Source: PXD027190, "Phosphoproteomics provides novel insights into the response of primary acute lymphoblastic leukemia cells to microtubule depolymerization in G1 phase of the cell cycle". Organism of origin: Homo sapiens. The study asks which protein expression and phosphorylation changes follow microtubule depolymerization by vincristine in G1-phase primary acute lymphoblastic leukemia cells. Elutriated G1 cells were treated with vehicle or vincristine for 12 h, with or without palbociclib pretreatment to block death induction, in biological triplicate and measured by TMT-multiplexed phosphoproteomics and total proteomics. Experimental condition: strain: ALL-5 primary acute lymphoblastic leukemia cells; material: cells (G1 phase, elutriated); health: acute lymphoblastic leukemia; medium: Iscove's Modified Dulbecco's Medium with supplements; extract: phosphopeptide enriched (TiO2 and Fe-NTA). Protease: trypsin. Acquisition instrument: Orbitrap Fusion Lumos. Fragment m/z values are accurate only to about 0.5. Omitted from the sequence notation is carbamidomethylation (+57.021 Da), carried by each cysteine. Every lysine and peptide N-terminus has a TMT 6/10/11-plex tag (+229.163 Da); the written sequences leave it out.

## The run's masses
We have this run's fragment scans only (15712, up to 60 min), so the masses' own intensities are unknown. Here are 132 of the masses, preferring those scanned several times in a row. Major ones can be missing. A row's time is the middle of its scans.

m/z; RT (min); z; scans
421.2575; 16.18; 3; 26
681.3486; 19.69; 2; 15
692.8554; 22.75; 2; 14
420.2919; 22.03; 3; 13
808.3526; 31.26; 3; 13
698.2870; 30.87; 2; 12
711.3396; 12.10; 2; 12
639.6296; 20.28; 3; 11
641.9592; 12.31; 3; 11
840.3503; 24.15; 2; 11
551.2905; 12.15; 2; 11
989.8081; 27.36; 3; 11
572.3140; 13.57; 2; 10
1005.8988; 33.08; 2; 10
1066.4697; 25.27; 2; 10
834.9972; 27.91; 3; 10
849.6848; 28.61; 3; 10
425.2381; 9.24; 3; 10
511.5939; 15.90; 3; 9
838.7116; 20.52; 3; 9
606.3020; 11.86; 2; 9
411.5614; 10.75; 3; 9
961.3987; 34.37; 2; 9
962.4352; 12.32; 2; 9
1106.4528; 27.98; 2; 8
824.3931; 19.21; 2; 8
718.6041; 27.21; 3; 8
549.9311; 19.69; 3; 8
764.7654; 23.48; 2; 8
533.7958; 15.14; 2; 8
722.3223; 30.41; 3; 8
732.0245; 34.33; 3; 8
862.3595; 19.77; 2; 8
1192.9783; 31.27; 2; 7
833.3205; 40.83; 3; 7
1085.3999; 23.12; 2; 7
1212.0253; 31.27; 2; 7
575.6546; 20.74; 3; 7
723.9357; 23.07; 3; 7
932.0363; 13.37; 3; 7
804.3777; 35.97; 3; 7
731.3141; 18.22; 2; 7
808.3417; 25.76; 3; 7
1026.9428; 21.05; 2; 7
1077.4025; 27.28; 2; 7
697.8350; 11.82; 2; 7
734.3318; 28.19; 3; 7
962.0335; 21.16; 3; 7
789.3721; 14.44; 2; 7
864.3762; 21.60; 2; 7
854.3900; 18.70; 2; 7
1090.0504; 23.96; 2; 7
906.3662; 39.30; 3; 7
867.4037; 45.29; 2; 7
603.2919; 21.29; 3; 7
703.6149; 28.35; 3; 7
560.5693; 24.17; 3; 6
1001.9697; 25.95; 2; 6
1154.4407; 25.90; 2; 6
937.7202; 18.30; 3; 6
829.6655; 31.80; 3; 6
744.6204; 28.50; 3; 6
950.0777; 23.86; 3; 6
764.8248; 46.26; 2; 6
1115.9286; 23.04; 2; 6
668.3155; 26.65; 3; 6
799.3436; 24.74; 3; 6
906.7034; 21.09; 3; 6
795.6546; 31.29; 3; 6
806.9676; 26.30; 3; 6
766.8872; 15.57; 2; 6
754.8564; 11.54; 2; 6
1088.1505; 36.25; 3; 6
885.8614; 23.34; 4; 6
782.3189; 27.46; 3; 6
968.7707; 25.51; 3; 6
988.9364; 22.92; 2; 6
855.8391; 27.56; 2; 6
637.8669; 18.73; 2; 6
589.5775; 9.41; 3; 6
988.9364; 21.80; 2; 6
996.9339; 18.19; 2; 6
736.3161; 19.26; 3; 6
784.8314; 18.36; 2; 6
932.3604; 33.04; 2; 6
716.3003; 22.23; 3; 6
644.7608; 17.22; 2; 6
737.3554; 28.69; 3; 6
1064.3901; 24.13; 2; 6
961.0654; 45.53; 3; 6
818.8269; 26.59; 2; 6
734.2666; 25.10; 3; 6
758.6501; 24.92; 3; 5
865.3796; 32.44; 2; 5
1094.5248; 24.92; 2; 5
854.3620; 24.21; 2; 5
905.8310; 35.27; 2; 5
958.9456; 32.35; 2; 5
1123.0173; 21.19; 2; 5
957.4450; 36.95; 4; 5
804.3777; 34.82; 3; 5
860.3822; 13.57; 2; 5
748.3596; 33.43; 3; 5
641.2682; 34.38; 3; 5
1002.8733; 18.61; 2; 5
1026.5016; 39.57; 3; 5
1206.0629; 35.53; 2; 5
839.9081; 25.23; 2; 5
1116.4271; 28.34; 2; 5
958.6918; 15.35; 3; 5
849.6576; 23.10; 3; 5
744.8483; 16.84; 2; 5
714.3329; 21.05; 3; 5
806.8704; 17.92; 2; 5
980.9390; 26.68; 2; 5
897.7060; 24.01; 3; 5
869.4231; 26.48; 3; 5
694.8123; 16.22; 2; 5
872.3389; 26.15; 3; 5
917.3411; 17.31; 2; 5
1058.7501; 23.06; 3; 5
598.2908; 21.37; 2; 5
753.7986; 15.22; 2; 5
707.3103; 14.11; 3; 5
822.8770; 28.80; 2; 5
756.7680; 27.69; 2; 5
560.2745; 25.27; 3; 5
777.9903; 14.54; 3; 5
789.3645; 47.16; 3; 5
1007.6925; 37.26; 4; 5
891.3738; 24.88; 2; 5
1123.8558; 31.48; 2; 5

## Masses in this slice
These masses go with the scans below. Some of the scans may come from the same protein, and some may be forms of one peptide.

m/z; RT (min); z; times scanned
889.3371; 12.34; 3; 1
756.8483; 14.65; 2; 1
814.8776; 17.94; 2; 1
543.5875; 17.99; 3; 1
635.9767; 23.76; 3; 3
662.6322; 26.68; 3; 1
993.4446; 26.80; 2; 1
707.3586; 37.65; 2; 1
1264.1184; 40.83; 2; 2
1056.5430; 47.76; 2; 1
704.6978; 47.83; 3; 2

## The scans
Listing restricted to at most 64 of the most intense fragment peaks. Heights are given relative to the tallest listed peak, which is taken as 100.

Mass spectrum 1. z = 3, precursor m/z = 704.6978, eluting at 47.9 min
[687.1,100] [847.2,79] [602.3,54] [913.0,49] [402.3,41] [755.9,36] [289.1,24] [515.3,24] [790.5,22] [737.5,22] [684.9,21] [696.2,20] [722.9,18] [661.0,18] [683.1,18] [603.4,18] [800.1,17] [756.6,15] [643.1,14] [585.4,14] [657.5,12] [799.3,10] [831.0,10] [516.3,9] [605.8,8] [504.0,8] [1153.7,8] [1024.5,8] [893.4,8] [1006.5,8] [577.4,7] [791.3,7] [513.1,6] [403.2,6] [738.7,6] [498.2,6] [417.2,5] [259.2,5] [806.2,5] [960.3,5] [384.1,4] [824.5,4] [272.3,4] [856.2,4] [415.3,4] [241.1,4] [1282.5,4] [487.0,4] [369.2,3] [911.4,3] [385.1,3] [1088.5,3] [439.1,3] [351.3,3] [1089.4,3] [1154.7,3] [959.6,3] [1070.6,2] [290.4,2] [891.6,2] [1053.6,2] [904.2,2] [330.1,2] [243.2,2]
Proposed peptides:
  NS(+79.97)LISSLEEEVSILNR	fairly confident
Protein: Nuclear mitotic apparatus protein 1 (NUMA1, Q14980)
Fragment annotation:
[687.1,100](?) [847.2,79](b13-H2O++) [602.3,54](y5) [913.0,49](b14++) [402.3,41](y3) [755.9,36](b11++) [289.1,24](y2) [515.3,24](y4) [790.5,22](b12-H2O++) [737.5,22](b4) [684.9,21](?) [696.2,20](?) [722.9,18](?) [661.0,18](?) [683.1,18](?) [603.4,18](y5 isotope) [800.1,17](?) [756.6,15](?) [643.1,14](?) [585.4,14](y5-NH3) [657.5,12](b10-H3PO4++) [799.3,10](b12++) [831.0,10](?) [516.3,9](y4 isotope) [605.8,8](?) [504.0,8](?) [1153.7,8](b8) [1024.5,8](b7) [893.4,8](b6-H2O) [1006.5,8](b7-H2O) [577.4,7](b8++) [791.3,7](?) [513.1,6](?) [403.2,6](y3 isotope) [738.7,6](b4 isotope) [498.2,6](?) [417.2,5](?) [259.2,5](?) [806.2,5](?) [960.3,5](?) [384.1,4](?) [824.5,4](b5) [272.3,4](?) [856.2,4](?) [415.3,4](?) [241.1,4](?) [1282.5,4](b9) [487.0,4](?) [369.2,3](?) [911.4,3](b6) [385.1,3](?) [1088.5,3](y9) [439.1,3](?) [351.3,3](y6++) [1089.4,3](y9 isotope) [1154.7,3](b8 isotope) [959.6,3](y8) [1070.6,2](?) [290.4,2](?) [891.6,2](?) [1053.6,2](?) [904.2,2](?) [330.1,2](?) [243.2,2](?)

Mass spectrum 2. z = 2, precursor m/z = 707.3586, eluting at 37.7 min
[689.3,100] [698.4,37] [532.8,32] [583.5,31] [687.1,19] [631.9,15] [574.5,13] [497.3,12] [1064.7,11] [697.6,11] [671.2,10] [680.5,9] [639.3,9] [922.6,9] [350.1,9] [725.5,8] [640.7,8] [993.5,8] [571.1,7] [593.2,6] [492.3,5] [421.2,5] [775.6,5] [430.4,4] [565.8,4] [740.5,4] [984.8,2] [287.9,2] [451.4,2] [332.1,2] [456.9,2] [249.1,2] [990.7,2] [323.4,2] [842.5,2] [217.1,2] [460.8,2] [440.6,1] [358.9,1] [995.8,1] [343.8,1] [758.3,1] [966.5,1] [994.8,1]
Proposed peptides:
  LSPFTFAATDD	confident
Protein: V-type proton ATPase 116 kDa subunit a 3 (TCIRG1, Q13488)
Fragment annotation:
[689.3,100](?) [698.4,37](parent-H2O++) [532.8,32](?) [583.5,31](?) [687.1,19](?) [631.9,15](?) [574.5,13](?) [497.3,12](?) [1064.7,11](b8) [697.6,11](?) [671.2,10](?) [680.5,9](?) [639.3,9](y6) [922.6,9](b6) [350.1,9](y3) [725.5,8](?) [640.7,8](?) [993.5,8](b7) [571.1,7](?) [593.2,6](?) [492.3,5](y5) [421.2,5](y4) [775.6,5](b5) [430.4,4](b2) [565.8,4](?) [740.5,4](y7) [984.8,2](?) [287.9,2](?) [451.4,2](?) [332.1,2](?) [456.9,2](?) [249.1,2](y2) [990.7,2](?) [323.4,2](?) [842.5,2](?) [217.1,2](?) [460.8,2](?) [440.6,1](?) [358.9,1](?) [995.8,1](?) [343.8,1](?) [758.3,1](?) [966.5,1](y9-H2O) [994.8,1](?)

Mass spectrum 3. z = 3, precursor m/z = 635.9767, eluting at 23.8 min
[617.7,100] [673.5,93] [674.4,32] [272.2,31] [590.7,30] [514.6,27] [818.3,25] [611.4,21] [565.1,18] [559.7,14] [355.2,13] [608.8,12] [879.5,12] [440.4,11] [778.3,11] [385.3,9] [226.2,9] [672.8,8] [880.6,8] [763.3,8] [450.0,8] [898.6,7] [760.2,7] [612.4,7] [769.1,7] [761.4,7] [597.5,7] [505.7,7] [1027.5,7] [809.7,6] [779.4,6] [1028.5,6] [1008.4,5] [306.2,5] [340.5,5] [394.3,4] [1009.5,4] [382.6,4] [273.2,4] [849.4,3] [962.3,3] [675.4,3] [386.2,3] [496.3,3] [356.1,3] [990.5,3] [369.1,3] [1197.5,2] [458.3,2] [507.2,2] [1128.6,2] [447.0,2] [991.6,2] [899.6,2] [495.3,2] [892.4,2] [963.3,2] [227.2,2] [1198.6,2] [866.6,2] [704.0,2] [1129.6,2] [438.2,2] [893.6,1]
Proposed peptides:
  LDSQPQETS(+79.97)PELPR	confident
Protein: TRAF-type zinc finger domain-containing protein 1 (TRAFD1, O14545)
Fragment annotation:
[617.7,100](y10++) [673.5,93](b4) [674.4,32](b4 isotope) [272.2,31](y2) [590.7,30](?) [514.6,27](b7++ or y4) [818.3,25](b12++) [611.4,21](y5) [565.1,18](b8++) [559.7,14](?) [355.2,13](?) [608.8,12](?) [879.5,12](y7) [440.4,11](y7++ or b2-H2O) [778.3,11](y6) [385.3,9](y3) [226.2,9](?) [672.8,8](?) [880.6,8](y7 isotope) [763.3,8](?) [450.0,8](?) [898.6,7](b6) [760.2,7](?) [612.4,7](y5 isotope) [769.1,7](b12-H3PO4++) [761.4,7](?) [597.5,7](?) [505.7,7](?) [1027.5,7](b7) [809.7,6](?) [779.4,6](y6 isotope) [1028.5,6](?) [1008.4,5](y8) [306.2,5](y5++) [340.5,5](?) [394.3,4](?) [1009.5,4](?) [382.6,4](?) [273.2,4](?) [849.4,3](?) [962.3,3](?) [675.4,3](?) [386.2,3](y3 isotope) [496.3,3](?) [356.1,3](?) [990.5,3](y8-H2O) [369.1,3](?) [1197.5,2](?) [458.3,2](b2) [507.2,2](?) [1128.6,2](b8) [447.0,2](?) [991.6,2](y8-H2O isotope) [899.6,2](b6 isotope) [495.3,2](?) [892.4,2](?) [963.3,2](?) [227.2,2](?) [1198.6,2](?) [866.6,2](?) [704.0,2](?) [1129.6,2](b8 isotope) [438.2,2](?) [893.6,1](?)

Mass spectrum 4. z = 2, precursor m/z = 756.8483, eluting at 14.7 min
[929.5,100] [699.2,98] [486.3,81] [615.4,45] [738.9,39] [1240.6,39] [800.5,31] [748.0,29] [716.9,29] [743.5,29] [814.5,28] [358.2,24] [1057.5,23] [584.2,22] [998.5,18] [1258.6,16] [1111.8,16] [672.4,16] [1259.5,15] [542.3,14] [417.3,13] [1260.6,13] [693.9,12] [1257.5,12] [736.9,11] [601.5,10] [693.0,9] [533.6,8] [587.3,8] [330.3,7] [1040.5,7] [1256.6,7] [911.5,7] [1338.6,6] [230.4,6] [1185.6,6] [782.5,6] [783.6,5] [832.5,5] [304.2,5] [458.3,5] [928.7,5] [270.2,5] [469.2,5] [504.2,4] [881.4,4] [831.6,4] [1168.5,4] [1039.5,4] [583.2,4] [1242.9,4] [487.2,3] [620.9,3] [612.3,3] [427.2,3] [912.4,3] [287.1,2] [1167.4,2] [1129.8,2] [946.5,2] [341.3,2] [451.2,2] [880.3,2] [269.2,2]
Proposed peptides:
  QQEQADS(+79.97)LER	confident
Protein: Nuclear mitotic apparatus protein 1 (NUMA1, Q14980)
Fragment annotation:
[929.5,100](b6 or y8-H3PO4) [699.2,98](y5) [486.3,81](b2) [615.4,45](b3) [738.9,39](?) [1240.6,39](b9-H3PO4) [800.5,31](y7-H3PO4) [748.0,29](parent-H2O++) [716.9,29](?) [743.5,29](b4) [814.5,28](b5) [358.2,24](b1) [1057.5,23](y9-H3PO4) [584.2,22](y4) [998.5,18](b7-H3PO4) [1258.6,16](?) [1111.8,16](?) [672.4,16](y6-H3PO4) [1259.5,15](?) [542.3,14](?) [417.3,13](y3) [1260.6,13](?) [693.9,12](?) [1257.5,12](?) [736.9,11](?) [601.5,10](?) [693.0,9](?) [533.6,8](?) [587.3,8](a3) [330.3,7](a1) [1040.5,7](?) [1256.6,7](?) [911.5,7](b6-H2O) [1338.6,6](b9) [230.4,6](?) [1185.6,6](?) [782.5,6](?) [783.6,5](?) [832.5,5](?) [304.2,5](y2) [458.3,5](a2) [928.7,5](?) [270.2,5](?) [469.2,5](b2-NH3) [504.2,4](?) [881.4,4](y7-NH3) [831.6,4](?) [1168.5,4](?) [1039.5,4](?) [583.2,4](?) [1242.9,4](?) [487.2,3](b2 isotope) [620.9,3](?) [612.3,3](?) [427.2,3](?) [912.4,3](?) [287.1,2](y2-NH3) [1167.4,2](?) [1129.8,2](?) [946.5,2](?) [341.3,2](?) [451.2,2](?) [880.3,2](y7-H2O) [269.2,2](?)

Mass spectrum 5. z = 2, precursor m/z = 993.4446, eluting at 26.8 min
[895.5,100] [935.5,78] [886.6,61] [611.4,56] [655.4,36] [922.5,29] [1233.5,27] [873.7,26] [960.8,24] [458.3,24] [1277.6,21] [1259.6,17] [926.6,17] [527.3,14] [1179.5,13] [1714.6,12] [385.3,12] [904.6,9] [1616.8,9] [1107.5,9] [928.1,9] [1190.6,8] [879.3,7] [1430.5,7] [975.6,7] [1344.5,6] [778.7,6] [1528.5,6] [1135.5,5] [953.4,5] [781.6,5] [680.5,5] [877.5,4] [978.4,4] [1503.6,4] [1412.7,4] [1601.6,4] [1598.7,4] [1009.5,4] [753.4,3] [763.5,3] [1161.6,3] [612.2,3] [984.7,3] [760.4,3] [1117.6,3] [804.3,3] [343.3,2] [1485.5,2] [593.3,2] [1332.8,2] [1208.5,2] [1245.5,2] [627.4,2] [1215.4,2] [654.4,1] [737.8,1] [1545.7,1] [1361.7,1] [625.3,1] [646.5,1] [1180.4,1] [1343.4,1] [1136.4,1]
Compared with scan 3, this peptide measures about 79.97 Da heavier. Shared peaks include that scan's b2, y3, y5 and y7. Moved by the same mass: scan 3's b4 to 753.4, b6 to 978.4, b7 to 1107.5, b8 to 1208.5.
Proposed peptides:
  LDS(+79.97)QPQETS(+79.97)PELPR	confident
Protein: TRAF-type zinc finger domain-containing protein 1 (TRAFD1, O14545)
Fragment annotation:
[895.5,100](?) [935.5,78](?) [886.6,61](?) [611.4,56](y5) [655.4,36](b4-H3PO4) [922.5,29](?) [1233.5,27](y10) [873.7,26](?) [960.8,24](?) [458.3,24](b2) [1277.6,21](b9-H3PO4) [1259.6,17](?) [926.6,17](?) [527.3,14](b3-H3PO4) [1179.5,13](?) [1714.6,12](b12) [385.3,12](y3) [904.6,9](?) [1616.8,9](b12-H3PO4) [1107.5,9](b7) [928.1,9](?) [1190.6,8](b8-H2O) [879.3,7](y7) [1430.5,7](y12-H3PO4) [975.6,7](?) [1344.5,6](y11-NH3) [778.7,6](?) [1528.5,6](y12) [1135.5,5](y10-H3PO4) [953.4,5](?) [781.6,5](y7-H3PO4) [680.5,5](y6-H3PO4) [877.5,4](?) [978.4,4](b6) [1503.6,4](b11-H3PO4) [1412.7,4](?) [1601.6,4](b11) [1598.7,4](?) [1009.5,4](b7-H3PO4) [753.4,3](b4) [763.5,3](?) [1161.6,3](?) [612.2,3](y5 isotope) [984.7,3](parent-H2O++) [760.4,3](y6-H2O) [1117.6,3](?) [804.3,3](?) [343.3,2](b1) [1485.5,2](?) [593.3,2](?) [1332.8,2](?) [1208.5,2](b8) [1245.5,2](?) [627.4,2](?) [1215.4,2](?) [654.4,1](?) [737.8,1](?) [1545.7,1](y13-H3PO4) [1361.7,1](?) [625.3,1](b3) [646.5,1](?) [1180.4,1](?) [1343.4,1](?) [1136.4,1](?)

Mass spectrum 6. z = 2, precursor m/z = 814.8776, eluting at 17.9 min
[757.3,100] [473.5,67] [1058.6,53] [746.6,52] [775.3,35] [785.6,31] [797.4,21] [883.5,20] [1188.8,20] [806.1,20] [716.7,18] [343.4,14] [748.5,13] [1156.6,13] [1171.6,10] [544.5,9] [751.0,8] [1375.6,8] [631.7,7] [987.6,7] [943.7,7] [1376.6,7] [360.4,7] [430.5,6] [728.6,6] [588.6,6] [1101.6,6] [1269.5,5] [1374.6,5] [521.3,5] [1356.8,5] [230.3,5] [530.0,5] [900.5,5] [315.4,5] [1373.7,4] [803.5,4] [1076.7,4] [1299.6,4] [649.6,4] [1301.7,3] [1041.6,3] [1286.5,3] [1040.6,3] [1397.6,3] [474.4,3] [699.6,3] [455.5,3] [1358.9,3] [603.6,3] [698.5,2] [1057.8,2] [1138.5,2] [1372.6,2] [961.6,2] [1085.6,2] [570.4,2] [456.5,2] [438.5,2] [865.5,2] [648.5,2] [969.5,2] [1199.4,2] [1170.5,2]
Proposed peptides:
  LSNSDS(+79.97)QDIQGR	confident
Protein: TRAF-type zinc finger domain-containing protein 1 (TRAFD1, O14545)
Fragment annotation:
[757.3,100](?) [473.5,67](y4) [1058.6,53](b8-H3PO4) [746.6,52](b5) [775.3,35](?) [785.6,31](y7-H3PO4) [797.4,21](?) [883.5,20](y7) [1188.8,20](y11-H3PO4) [806.1,20](parent-H2O++) [716.7,18](y6) [343.4,14](b1) [748.5,13](?) [1156.6,13](b8) [1171.6,10](?) [544.5,9](b3) [751.0,8](?) [1375.6,8](?) [631.7,7](b4) [987.6,7](y9-H3PO4) [943.7,7](b7-H3PO4) [1376.6,7](?) [360.4,7](y3) [430.5,6](b2) [728.6,6](b5-H2O) [588.6,6](y5) [1101.6,6](y10-H3PO4) [1269.5,5](?) [1374.6,5](?) [521.3,5](?) [1356.8,5](b11-H3PO4) [230.3,5](?) [530.0,5](?) [900.5,5](y8-H3PO4) [315.4,5](a1) [1373.7,4](?) [803.5,4](?) [1076.7,4](?) [1299.6,4](?) [649.6,4](?) [1301.7,3](?) [1041.6,3](b7) [1286.5,3](?) [1040.6,3](?) [1397.6,3](?) [474.4,3](y4 isotope) [699.6,3](y6-NH3) [455.5,3](y4-H2O) [1358.9,3](?) [603.6,3](a4) [698.5,2](y6-H2O) [1057.8,2](?) [1138.5,2](b8-H2O) [1372.6,2](?) [961.6,2](?) [1085.6,2](y9) [570.4,2](y5-H2O) [456.5,2](?) [438.5,2](?) [865.5,2](y7-H2O) [648.5,2](?) [969.5,2](?) [1199.4,2](?) [1170.5,2](?)

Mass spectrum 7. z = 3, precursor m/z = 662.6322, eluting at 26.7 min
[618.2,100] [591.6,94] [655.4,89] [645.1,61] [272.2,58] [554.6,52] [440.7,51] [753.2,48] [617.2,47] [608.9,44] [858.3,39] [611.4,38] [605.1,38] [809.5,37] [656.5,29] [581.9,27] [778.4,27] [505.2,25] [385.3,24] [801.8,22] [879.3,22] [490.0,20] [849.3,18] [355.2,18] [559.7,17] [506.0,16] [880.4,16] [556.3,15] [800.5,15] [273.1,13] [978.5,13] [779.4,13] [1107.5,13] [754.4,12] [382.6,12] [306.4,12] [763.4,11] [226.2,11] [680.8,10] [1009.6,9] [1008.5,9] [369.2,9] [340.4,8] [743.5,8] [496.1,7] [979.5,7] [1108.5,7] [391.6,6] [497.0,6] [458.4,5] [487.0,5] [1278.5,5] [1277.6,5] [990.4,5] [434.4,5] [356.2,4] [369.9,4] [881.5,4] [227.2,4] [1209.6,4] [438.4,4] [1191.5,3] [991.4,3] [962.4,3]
Same neutral mass as scan 5, in a different charge state and at about the same time. Recurring here: that scan's b2, b6, b7, y3, y5 and y7.
Proposed peptides:
  LDS(+79.97)QPQETS(+79.97)PELPR	confident
Protein: TRAF-type zinc finger domain-containing protein 1 (TRAFD1, O14545)
Fragment annotation:
[618.2,100](?) [591.6,94](?) [655.4,89](b4-H3PO4) [645.1,61](?) [272.2,58](y2) [554.6,52](b7++) [440.7,51](?) [753.2,48](?) [617.2,47](y10++) [608.9,44](?) [858.3,39](b12++) [611.4,38](y5) [605.1,38](b8++) [809.5,37](?) [656.5,29](b4-H3PO4 isotope) [581.9,27](?) [778.4,27](y6) [505.2,25](y8++ or b7-H3PO4++) [385.3,24](y3) [801.8,22](b11++) [879.3,22](y7) [490.0,20](b6++) [849.3,18](?) [355.2,18](?) [559.7,17](?) [506.0,16](?) [880.4,16](y7 isotope) [556.3,15](?) [800.5,15](?) [273.1,13](?) [978.5,13](b6) [779.4,13](y6 isotope) [1107.5,13](b7) [754.4,12](?) [382.6,12](?) [306.4,12](y5++) [763.4,11](?) [226.2,11](?) [680.8,10](?) [1009.6,9](b7-H3PO4) [1008.5,9](y8) [369.2,9](?) [340.4,8](?) [743.5,8](?) [496.1,7](?) [979.5,7](b6 isotope) [1108.5,7](b7 isotope) [391.6,6](?) [497.0,6](?) [458.4,5](b2) [487.0,5](?) [1278.5,5](b9-H3PO4 isotope) [1277.6,5](b9-H3PO4) [990.4,5](y8-H2O) [434.4,5](?) [356.2,4](?) [369.9,4](?) [881.5,4](?) [227.2,4](?) [1209.6,4](?) [438.4,4](?) [1191.5,3](b8-NH3) [991.4,3](?) [962.4,3](?)

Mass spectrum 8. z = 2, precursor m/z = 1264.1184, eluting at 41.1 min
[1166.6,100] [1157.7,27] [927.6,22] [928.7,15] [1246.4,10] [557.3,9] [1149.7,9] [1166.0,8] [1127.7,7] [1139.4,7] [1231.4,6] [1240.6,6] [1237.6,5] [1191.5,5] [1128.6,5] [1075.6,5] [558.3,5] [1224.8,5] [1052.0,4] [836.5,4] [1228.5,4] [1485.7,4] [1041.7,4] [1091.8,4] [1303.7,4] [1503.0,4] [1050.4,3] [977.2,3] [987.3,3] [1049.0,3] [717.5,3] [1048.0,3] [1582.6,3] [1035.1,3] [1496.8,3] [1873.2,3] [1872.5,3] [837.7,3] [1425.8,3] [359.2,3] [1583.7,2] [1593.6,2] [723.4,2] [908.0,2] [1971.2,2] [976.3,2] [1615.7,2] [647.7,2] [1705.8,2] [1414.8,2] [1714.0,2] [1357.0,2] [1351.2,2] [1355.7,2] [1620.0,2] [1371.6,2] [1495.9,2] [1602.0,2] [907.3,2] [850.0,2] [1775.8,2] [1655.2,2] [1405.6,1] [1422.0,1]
Proposed peptides:
  EPTPS(+79.97)IAS(+79.97)DISLPIATQELR	fairly confident
Protein: Extended synaptotagmin-2 (ESYT2, A0FGR8)
Fragment annotation:
[1166.6,100](?) [1157.7,27](?) [927.6,22](y8) [928.7,15](y8 isotope) [1246.4,10](?) [557.3,9](b3) [1149.7,9](?) [1166.0,8](?) [1127.7,7](y10) [1139.4,7](?) [1231.4,6](?) [1240.6,6](y11) [1237.6,5](?) [1191.5,5](?) [1128.6,5](y10 isotope) [1075.6,5](?) [558.3,5](?) [1224.8,5](?) [1052.0,4](?) [836.5,4](b6-H3PO4) [1228.5,4](?) [1485.7,4](?) [1041.7,4](?) [1091.8,4](?) [1303.7,4](?) [1503.0,4](b12-H3PO4) [1050.4,3](?) [977.2,3](?) [987.3,3](?) [1049.0,3](?) [717.5,3](y6) [1048.0,3](?) [1582.6,3](b12-H2O) [1035.1,3](?) [1496.8,3](?) [1873.2,3](?) [1872.5,3](?) [837.7,3](?) [1425.8,3](?) [359.2,3](b1) [1583.7,2](b12-H2O isotope) [1593.6,2](y14) [723.4,2](b5-H3PO4) [908.0,2](?) [1971.2,2](?) [976.3,2](?) [1615.7,2](?) [647.7,2](?) [1705.8,2](?) [1414.8,2](?) [1714.0,2](?) [1357.0,2](?) [1351.2,2](?) [1355.7,2](?) [1620.0,2](?) [1371.6,2](?) [1495.9,2](y14-H3PO4) [1602.0,2](?) [907.3,2](?) [850.0,2](?) [1775.8,2](y16-H3PO4) [1655.2,2](?) [1405.6,1](?) [1422.0,1](?)

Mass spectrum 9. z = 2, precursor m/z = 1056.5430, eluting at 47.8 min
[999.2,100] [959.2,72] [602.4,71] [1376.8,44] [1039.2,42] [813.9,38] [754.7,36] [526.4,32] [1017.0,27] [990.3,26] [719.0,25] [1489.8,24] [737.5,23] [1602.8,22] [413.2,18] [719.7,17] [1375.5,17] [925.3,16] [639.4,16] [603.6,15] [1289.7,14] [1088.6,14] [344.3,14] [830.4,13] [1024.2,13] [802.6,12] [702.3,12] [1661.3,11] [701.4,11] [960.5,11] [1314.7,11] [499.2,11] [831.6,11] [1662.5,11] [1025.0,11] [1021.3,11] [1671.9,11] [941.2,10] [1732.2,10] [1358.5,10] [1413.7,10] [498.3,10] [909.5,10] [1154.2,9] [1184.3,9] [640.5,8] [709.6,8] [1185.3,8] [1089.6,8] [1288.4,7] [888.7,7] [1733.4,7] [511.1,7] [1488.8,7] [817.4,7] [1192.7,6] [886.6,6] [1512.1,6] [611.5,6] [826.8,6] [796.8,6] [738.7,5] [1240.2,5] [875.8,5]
Same neutral mass as scan 1, in a different charge state and at about the same time. The peaks in common include scan 1's b4, y5, y8 and y9.
Proposed peptides:
  NS(+79.97)LISSLEEEVSILNR	confident
Protein: Nuclear mitotic apparatus protein 1 (NUMA1, Q14980)
Fragment annotation:
[999.2,100](?) [959.2,72](y8) [602.4,71](y5) [1376.8,44](?) [1039.2,42](?) [813.9,38](?) [754.7,36](?) [526.4,32](b3-H3PO4) [1017.0,27](?) [990.3,26](?) [719.0,25](?) [1489.8,24](?) [737.5,23](b4) [1602.8,22](?) [413.2,18](b2-H3PO4) [719.7,17](?) [1375.5,17](y12) [925.3,16](?) [639.4,16](b4-H3PO4) [603.6,15](?) [1289.7,14](?) [1088.6,14](y9) [344.3,14](b1) [830.4,13](y7) [1024.2,13](?) [802.6,12](?) [702.3,12](?) [1661.3,11](?) [701.4,11](y6) [960.5,11](?) [1314.7,11](?) [499.2,11](?) [831.6,11](?) [1662.5,11](?) [1025.0,11](?) [1021.3,11](?) [1671.9,11](?) [941.2,10](?) [1732.2,10](?) [1358.5,10](?) [1413.7,10](?) [498.3,10](y4-NH3) [909.5,10](?) [1154.2,9](?) [1184.3,9](?) [640.5,8](b4-H3PO4 isotope) [709.6,8](?) [1185.3,8](?) [1089.6,8](y9 isotope) [1288.4,7](?) [888.7,7](?) [1733.4,7](?) [511.1,7](b2) [1488.8,7](y13) [817.4,7](?) [1192.7,6](?) [886.6,6](?) [1512.1,6](?) [611.5,6](?) [826.8,6](?) [796.8,6](?) [738.7,5](?) [1240.2,5](?) [875.8,5](?)

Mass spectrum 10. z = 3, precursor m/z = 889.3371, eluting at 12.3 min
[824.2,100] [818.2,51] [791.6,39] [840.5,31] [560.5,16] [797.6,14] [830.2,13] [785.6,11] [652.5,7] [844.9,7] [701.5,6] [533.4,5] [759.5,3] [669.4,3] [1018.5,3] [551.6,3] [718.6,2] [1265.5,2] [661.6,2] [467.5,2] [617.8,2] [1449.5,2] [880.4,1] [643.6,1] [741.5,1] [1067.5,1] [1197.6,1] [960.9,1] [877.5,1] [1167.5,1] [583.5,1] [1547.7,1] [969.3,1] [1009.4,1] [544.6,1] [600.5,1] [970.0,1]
Proposed peptides:
  RQS(+79.97)S(+79.97)SSAGDS(+79.97)DGEREDSAAER	doubtful
  RQS(+79.97)SS(+79.97)SAGDS(+79.97)DGEREDSAAER	doubtful
  RQS(+79.97)SSS(+79.97)AGDS(+79.97)DGEREDSAAER	doubtful
  RQSS(+79.97)S(+79.97)SAGDS(+79.97)DGEREDSAAER	doubtful
Same sequence; the site is what is uncertain.
Protein: N-alpha-acetyltransferase 38, NatC auxiliary subunit (NAA38, Q9BRA0), if the peptide is right
Fragment annotation for the first candidate:
[824.2,100](?) [818.2,51](b13-H3PO4++) [791.6,39](?) [840.5,31](?) [560.5,16](y10++) [797.6,14](?) [830.2,13](b4-H2O) [785.6,11](?) [652.5,7](y12-H3PO4++) [844.9,7](?) [701.5,6](y12++) [533.4,5](y5) [759.5,3](?) [669.4,3](?) [1018.5,3](b16-H3PO4++) [551.6,3](?) [718.6,2](?) [1265.5,2](b9) [661.6,2](?) [467.5,2](y8++) [617.8,2](?) [1449.5,2](b11-H3PO4) [880.4,1](?) [643.6,1](?) [741.5,1](?) [1067.5,1](?) [1197.6,1](?) [960.9,1](?) [877.5,1](?) [1167.5,1](b9-H3PO4) [583.5,1](?) [1547.7,1](?) [969.3,1](?) [1009.4,1](?) [544.6,1](?) [600.5,1](?) [970.0,1](?)

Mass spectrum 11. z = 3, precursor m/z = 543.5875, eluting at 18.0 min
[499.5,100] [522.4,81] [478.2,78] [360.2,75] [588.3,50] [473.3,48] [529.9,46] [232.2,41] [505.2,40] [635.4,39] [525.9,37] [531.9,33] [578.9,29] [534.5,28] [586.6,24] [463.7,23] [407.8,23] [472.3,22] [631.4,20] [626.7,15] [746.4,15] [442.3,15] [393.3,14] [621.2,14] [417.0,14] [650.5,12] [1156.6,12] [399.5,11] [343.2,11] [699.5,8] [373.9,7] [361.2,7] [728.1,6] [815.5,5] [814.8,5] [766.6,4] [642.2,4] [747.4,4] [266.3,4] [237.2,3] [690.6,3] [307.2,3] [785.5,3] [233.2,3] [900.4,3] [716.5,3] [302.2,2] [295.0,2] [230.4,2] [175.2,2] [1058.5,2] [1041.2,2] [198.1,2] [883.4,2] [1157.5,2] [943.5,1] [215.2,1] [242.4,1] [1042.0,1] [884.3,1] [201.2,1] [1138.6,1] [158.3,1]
Same neutral mass as scan 6, at another charge and at about the same time. Recurring here: scan 6's b4, b5, b8, y3, y4, y5, y6 and y7.
Proposed peptides:
  LSNSDS(+79.97)QDIQGR	confident
Protein: TRAF-type zinc finger domain-containing protein 1 (TRAFD1, O14545)
Fragment annotation:
[499.5,100](y8++) [522.4,81](?) [478.2,78](?) [360.2,75](y3) [588.3,50](y5) [473.3,48](y4) [529.9,46](b8-H3PO4++) [232.2,41](y2) [505.2,40](?) [635.4,39](b9++) [525.9,37](?) [531.9,33](?) [578.9,29](b8++) [534.5,28](?) [586.6,24](b9-H3PO4++) [463.7,23](?) [407.8,23](?) [472.3,22](b7-H3PO4++) [631.4,20](b4) [626.7,15](?) [746.4,15](b5) [442.3,15](y7++) [393.3,14](y7-H3PO4++) [621.2,14](?) [417.0,14](?) [650.5,12](b10-H3PO4++) [1156.6,12](b8) [399.5,11](?) [343.2,11](b1 or y3-NH3) [699.5,8](b10++) [373.9,7](b5++) [361.2,7](y3 isotope) [728.1,6](b11++) [815.5,5](b6-H3PO4) [814.8,5](?) [766.6,4](?) [642.2,4](?) [747.4,4](b5 isotope) [266.3,4](?) [237.2,3](y4++) [690.6,3](b10-H2O++) [307.2,3](?) [785.5,3](y7-H3PO4) [233.2,3](?) [900.4,3](y8-H3PO4) [716.5,3](y6) [302.2,2](?) [295.0,2](y5++) [230.4,2](?) [175.2,2](y1) [1058.5,2](b8-H3PO4) [1041.2,2](?) [198.1,2](?) [883.4,2](y7) [1157.5,2](b8 isotope) [943.5,1](b7-H3PO4) [215.2,1](?) [242.4,1](?) [1042.0,1](?) [884.3,1](?) [201.2,1](?) [1138.6,1](?) [158.3,1](?)

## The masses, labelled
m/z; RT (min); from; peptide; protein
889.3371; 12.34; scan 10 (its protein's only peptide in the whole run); RQS(+79.97)S(+79.97)SSAGDS(+79.97)DGEREDSAAER (only a guess); NAA38, if the peptide is right (rests on one peptide)
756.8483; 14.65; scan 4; QQEQADS(+79.97)LER; NUMA1
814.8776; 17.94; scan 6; LSNSDS(+79.97)QDIQGR; TRAFD1
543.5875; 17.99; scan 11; LSNSDS(+79.97)QDIQGR; TRAFD1
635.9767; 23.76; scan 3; LDSQPQETS(+79.97)PELPR; TRAFD1
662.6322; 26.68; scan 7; LDS(+79.97)QPQETS(+79.97)PELPR; TRAFD1
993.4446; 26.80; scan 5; LDS(+79.97)QPQETS(+79.97)PELPR; TRAFD1
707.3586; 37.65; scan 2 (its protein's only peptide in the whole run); LSPFTFAATDD; TCIRG1 (rests on one peptide)
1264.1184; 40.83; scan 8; EPTPS(+79.97)IAS(+79.97)DISLPIATQELR; ESYT2
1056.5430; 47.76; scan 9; NS(+79.97)LISSLEEEVSILNR; NUMA1
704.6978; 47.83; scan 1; NS(+79.97)LISSLEEEVSILNR; NUMA1

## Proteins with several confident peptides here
- Scans 1, 4 and 9: 2 peptides of Nuclear mitotic apparatus protein 1 (NUMA1, Q14980). These scans cover residues 1139-1148 and 1224-1239 of its 2115 residues.
- Scans 3, 5, 6, 7 and 11: 2 peptides of TRAF-type zinc finger domain-containing protein 1 (TRAFD1, O14545). These scans cover residues 407-420 and 486-497 of its 582 residues.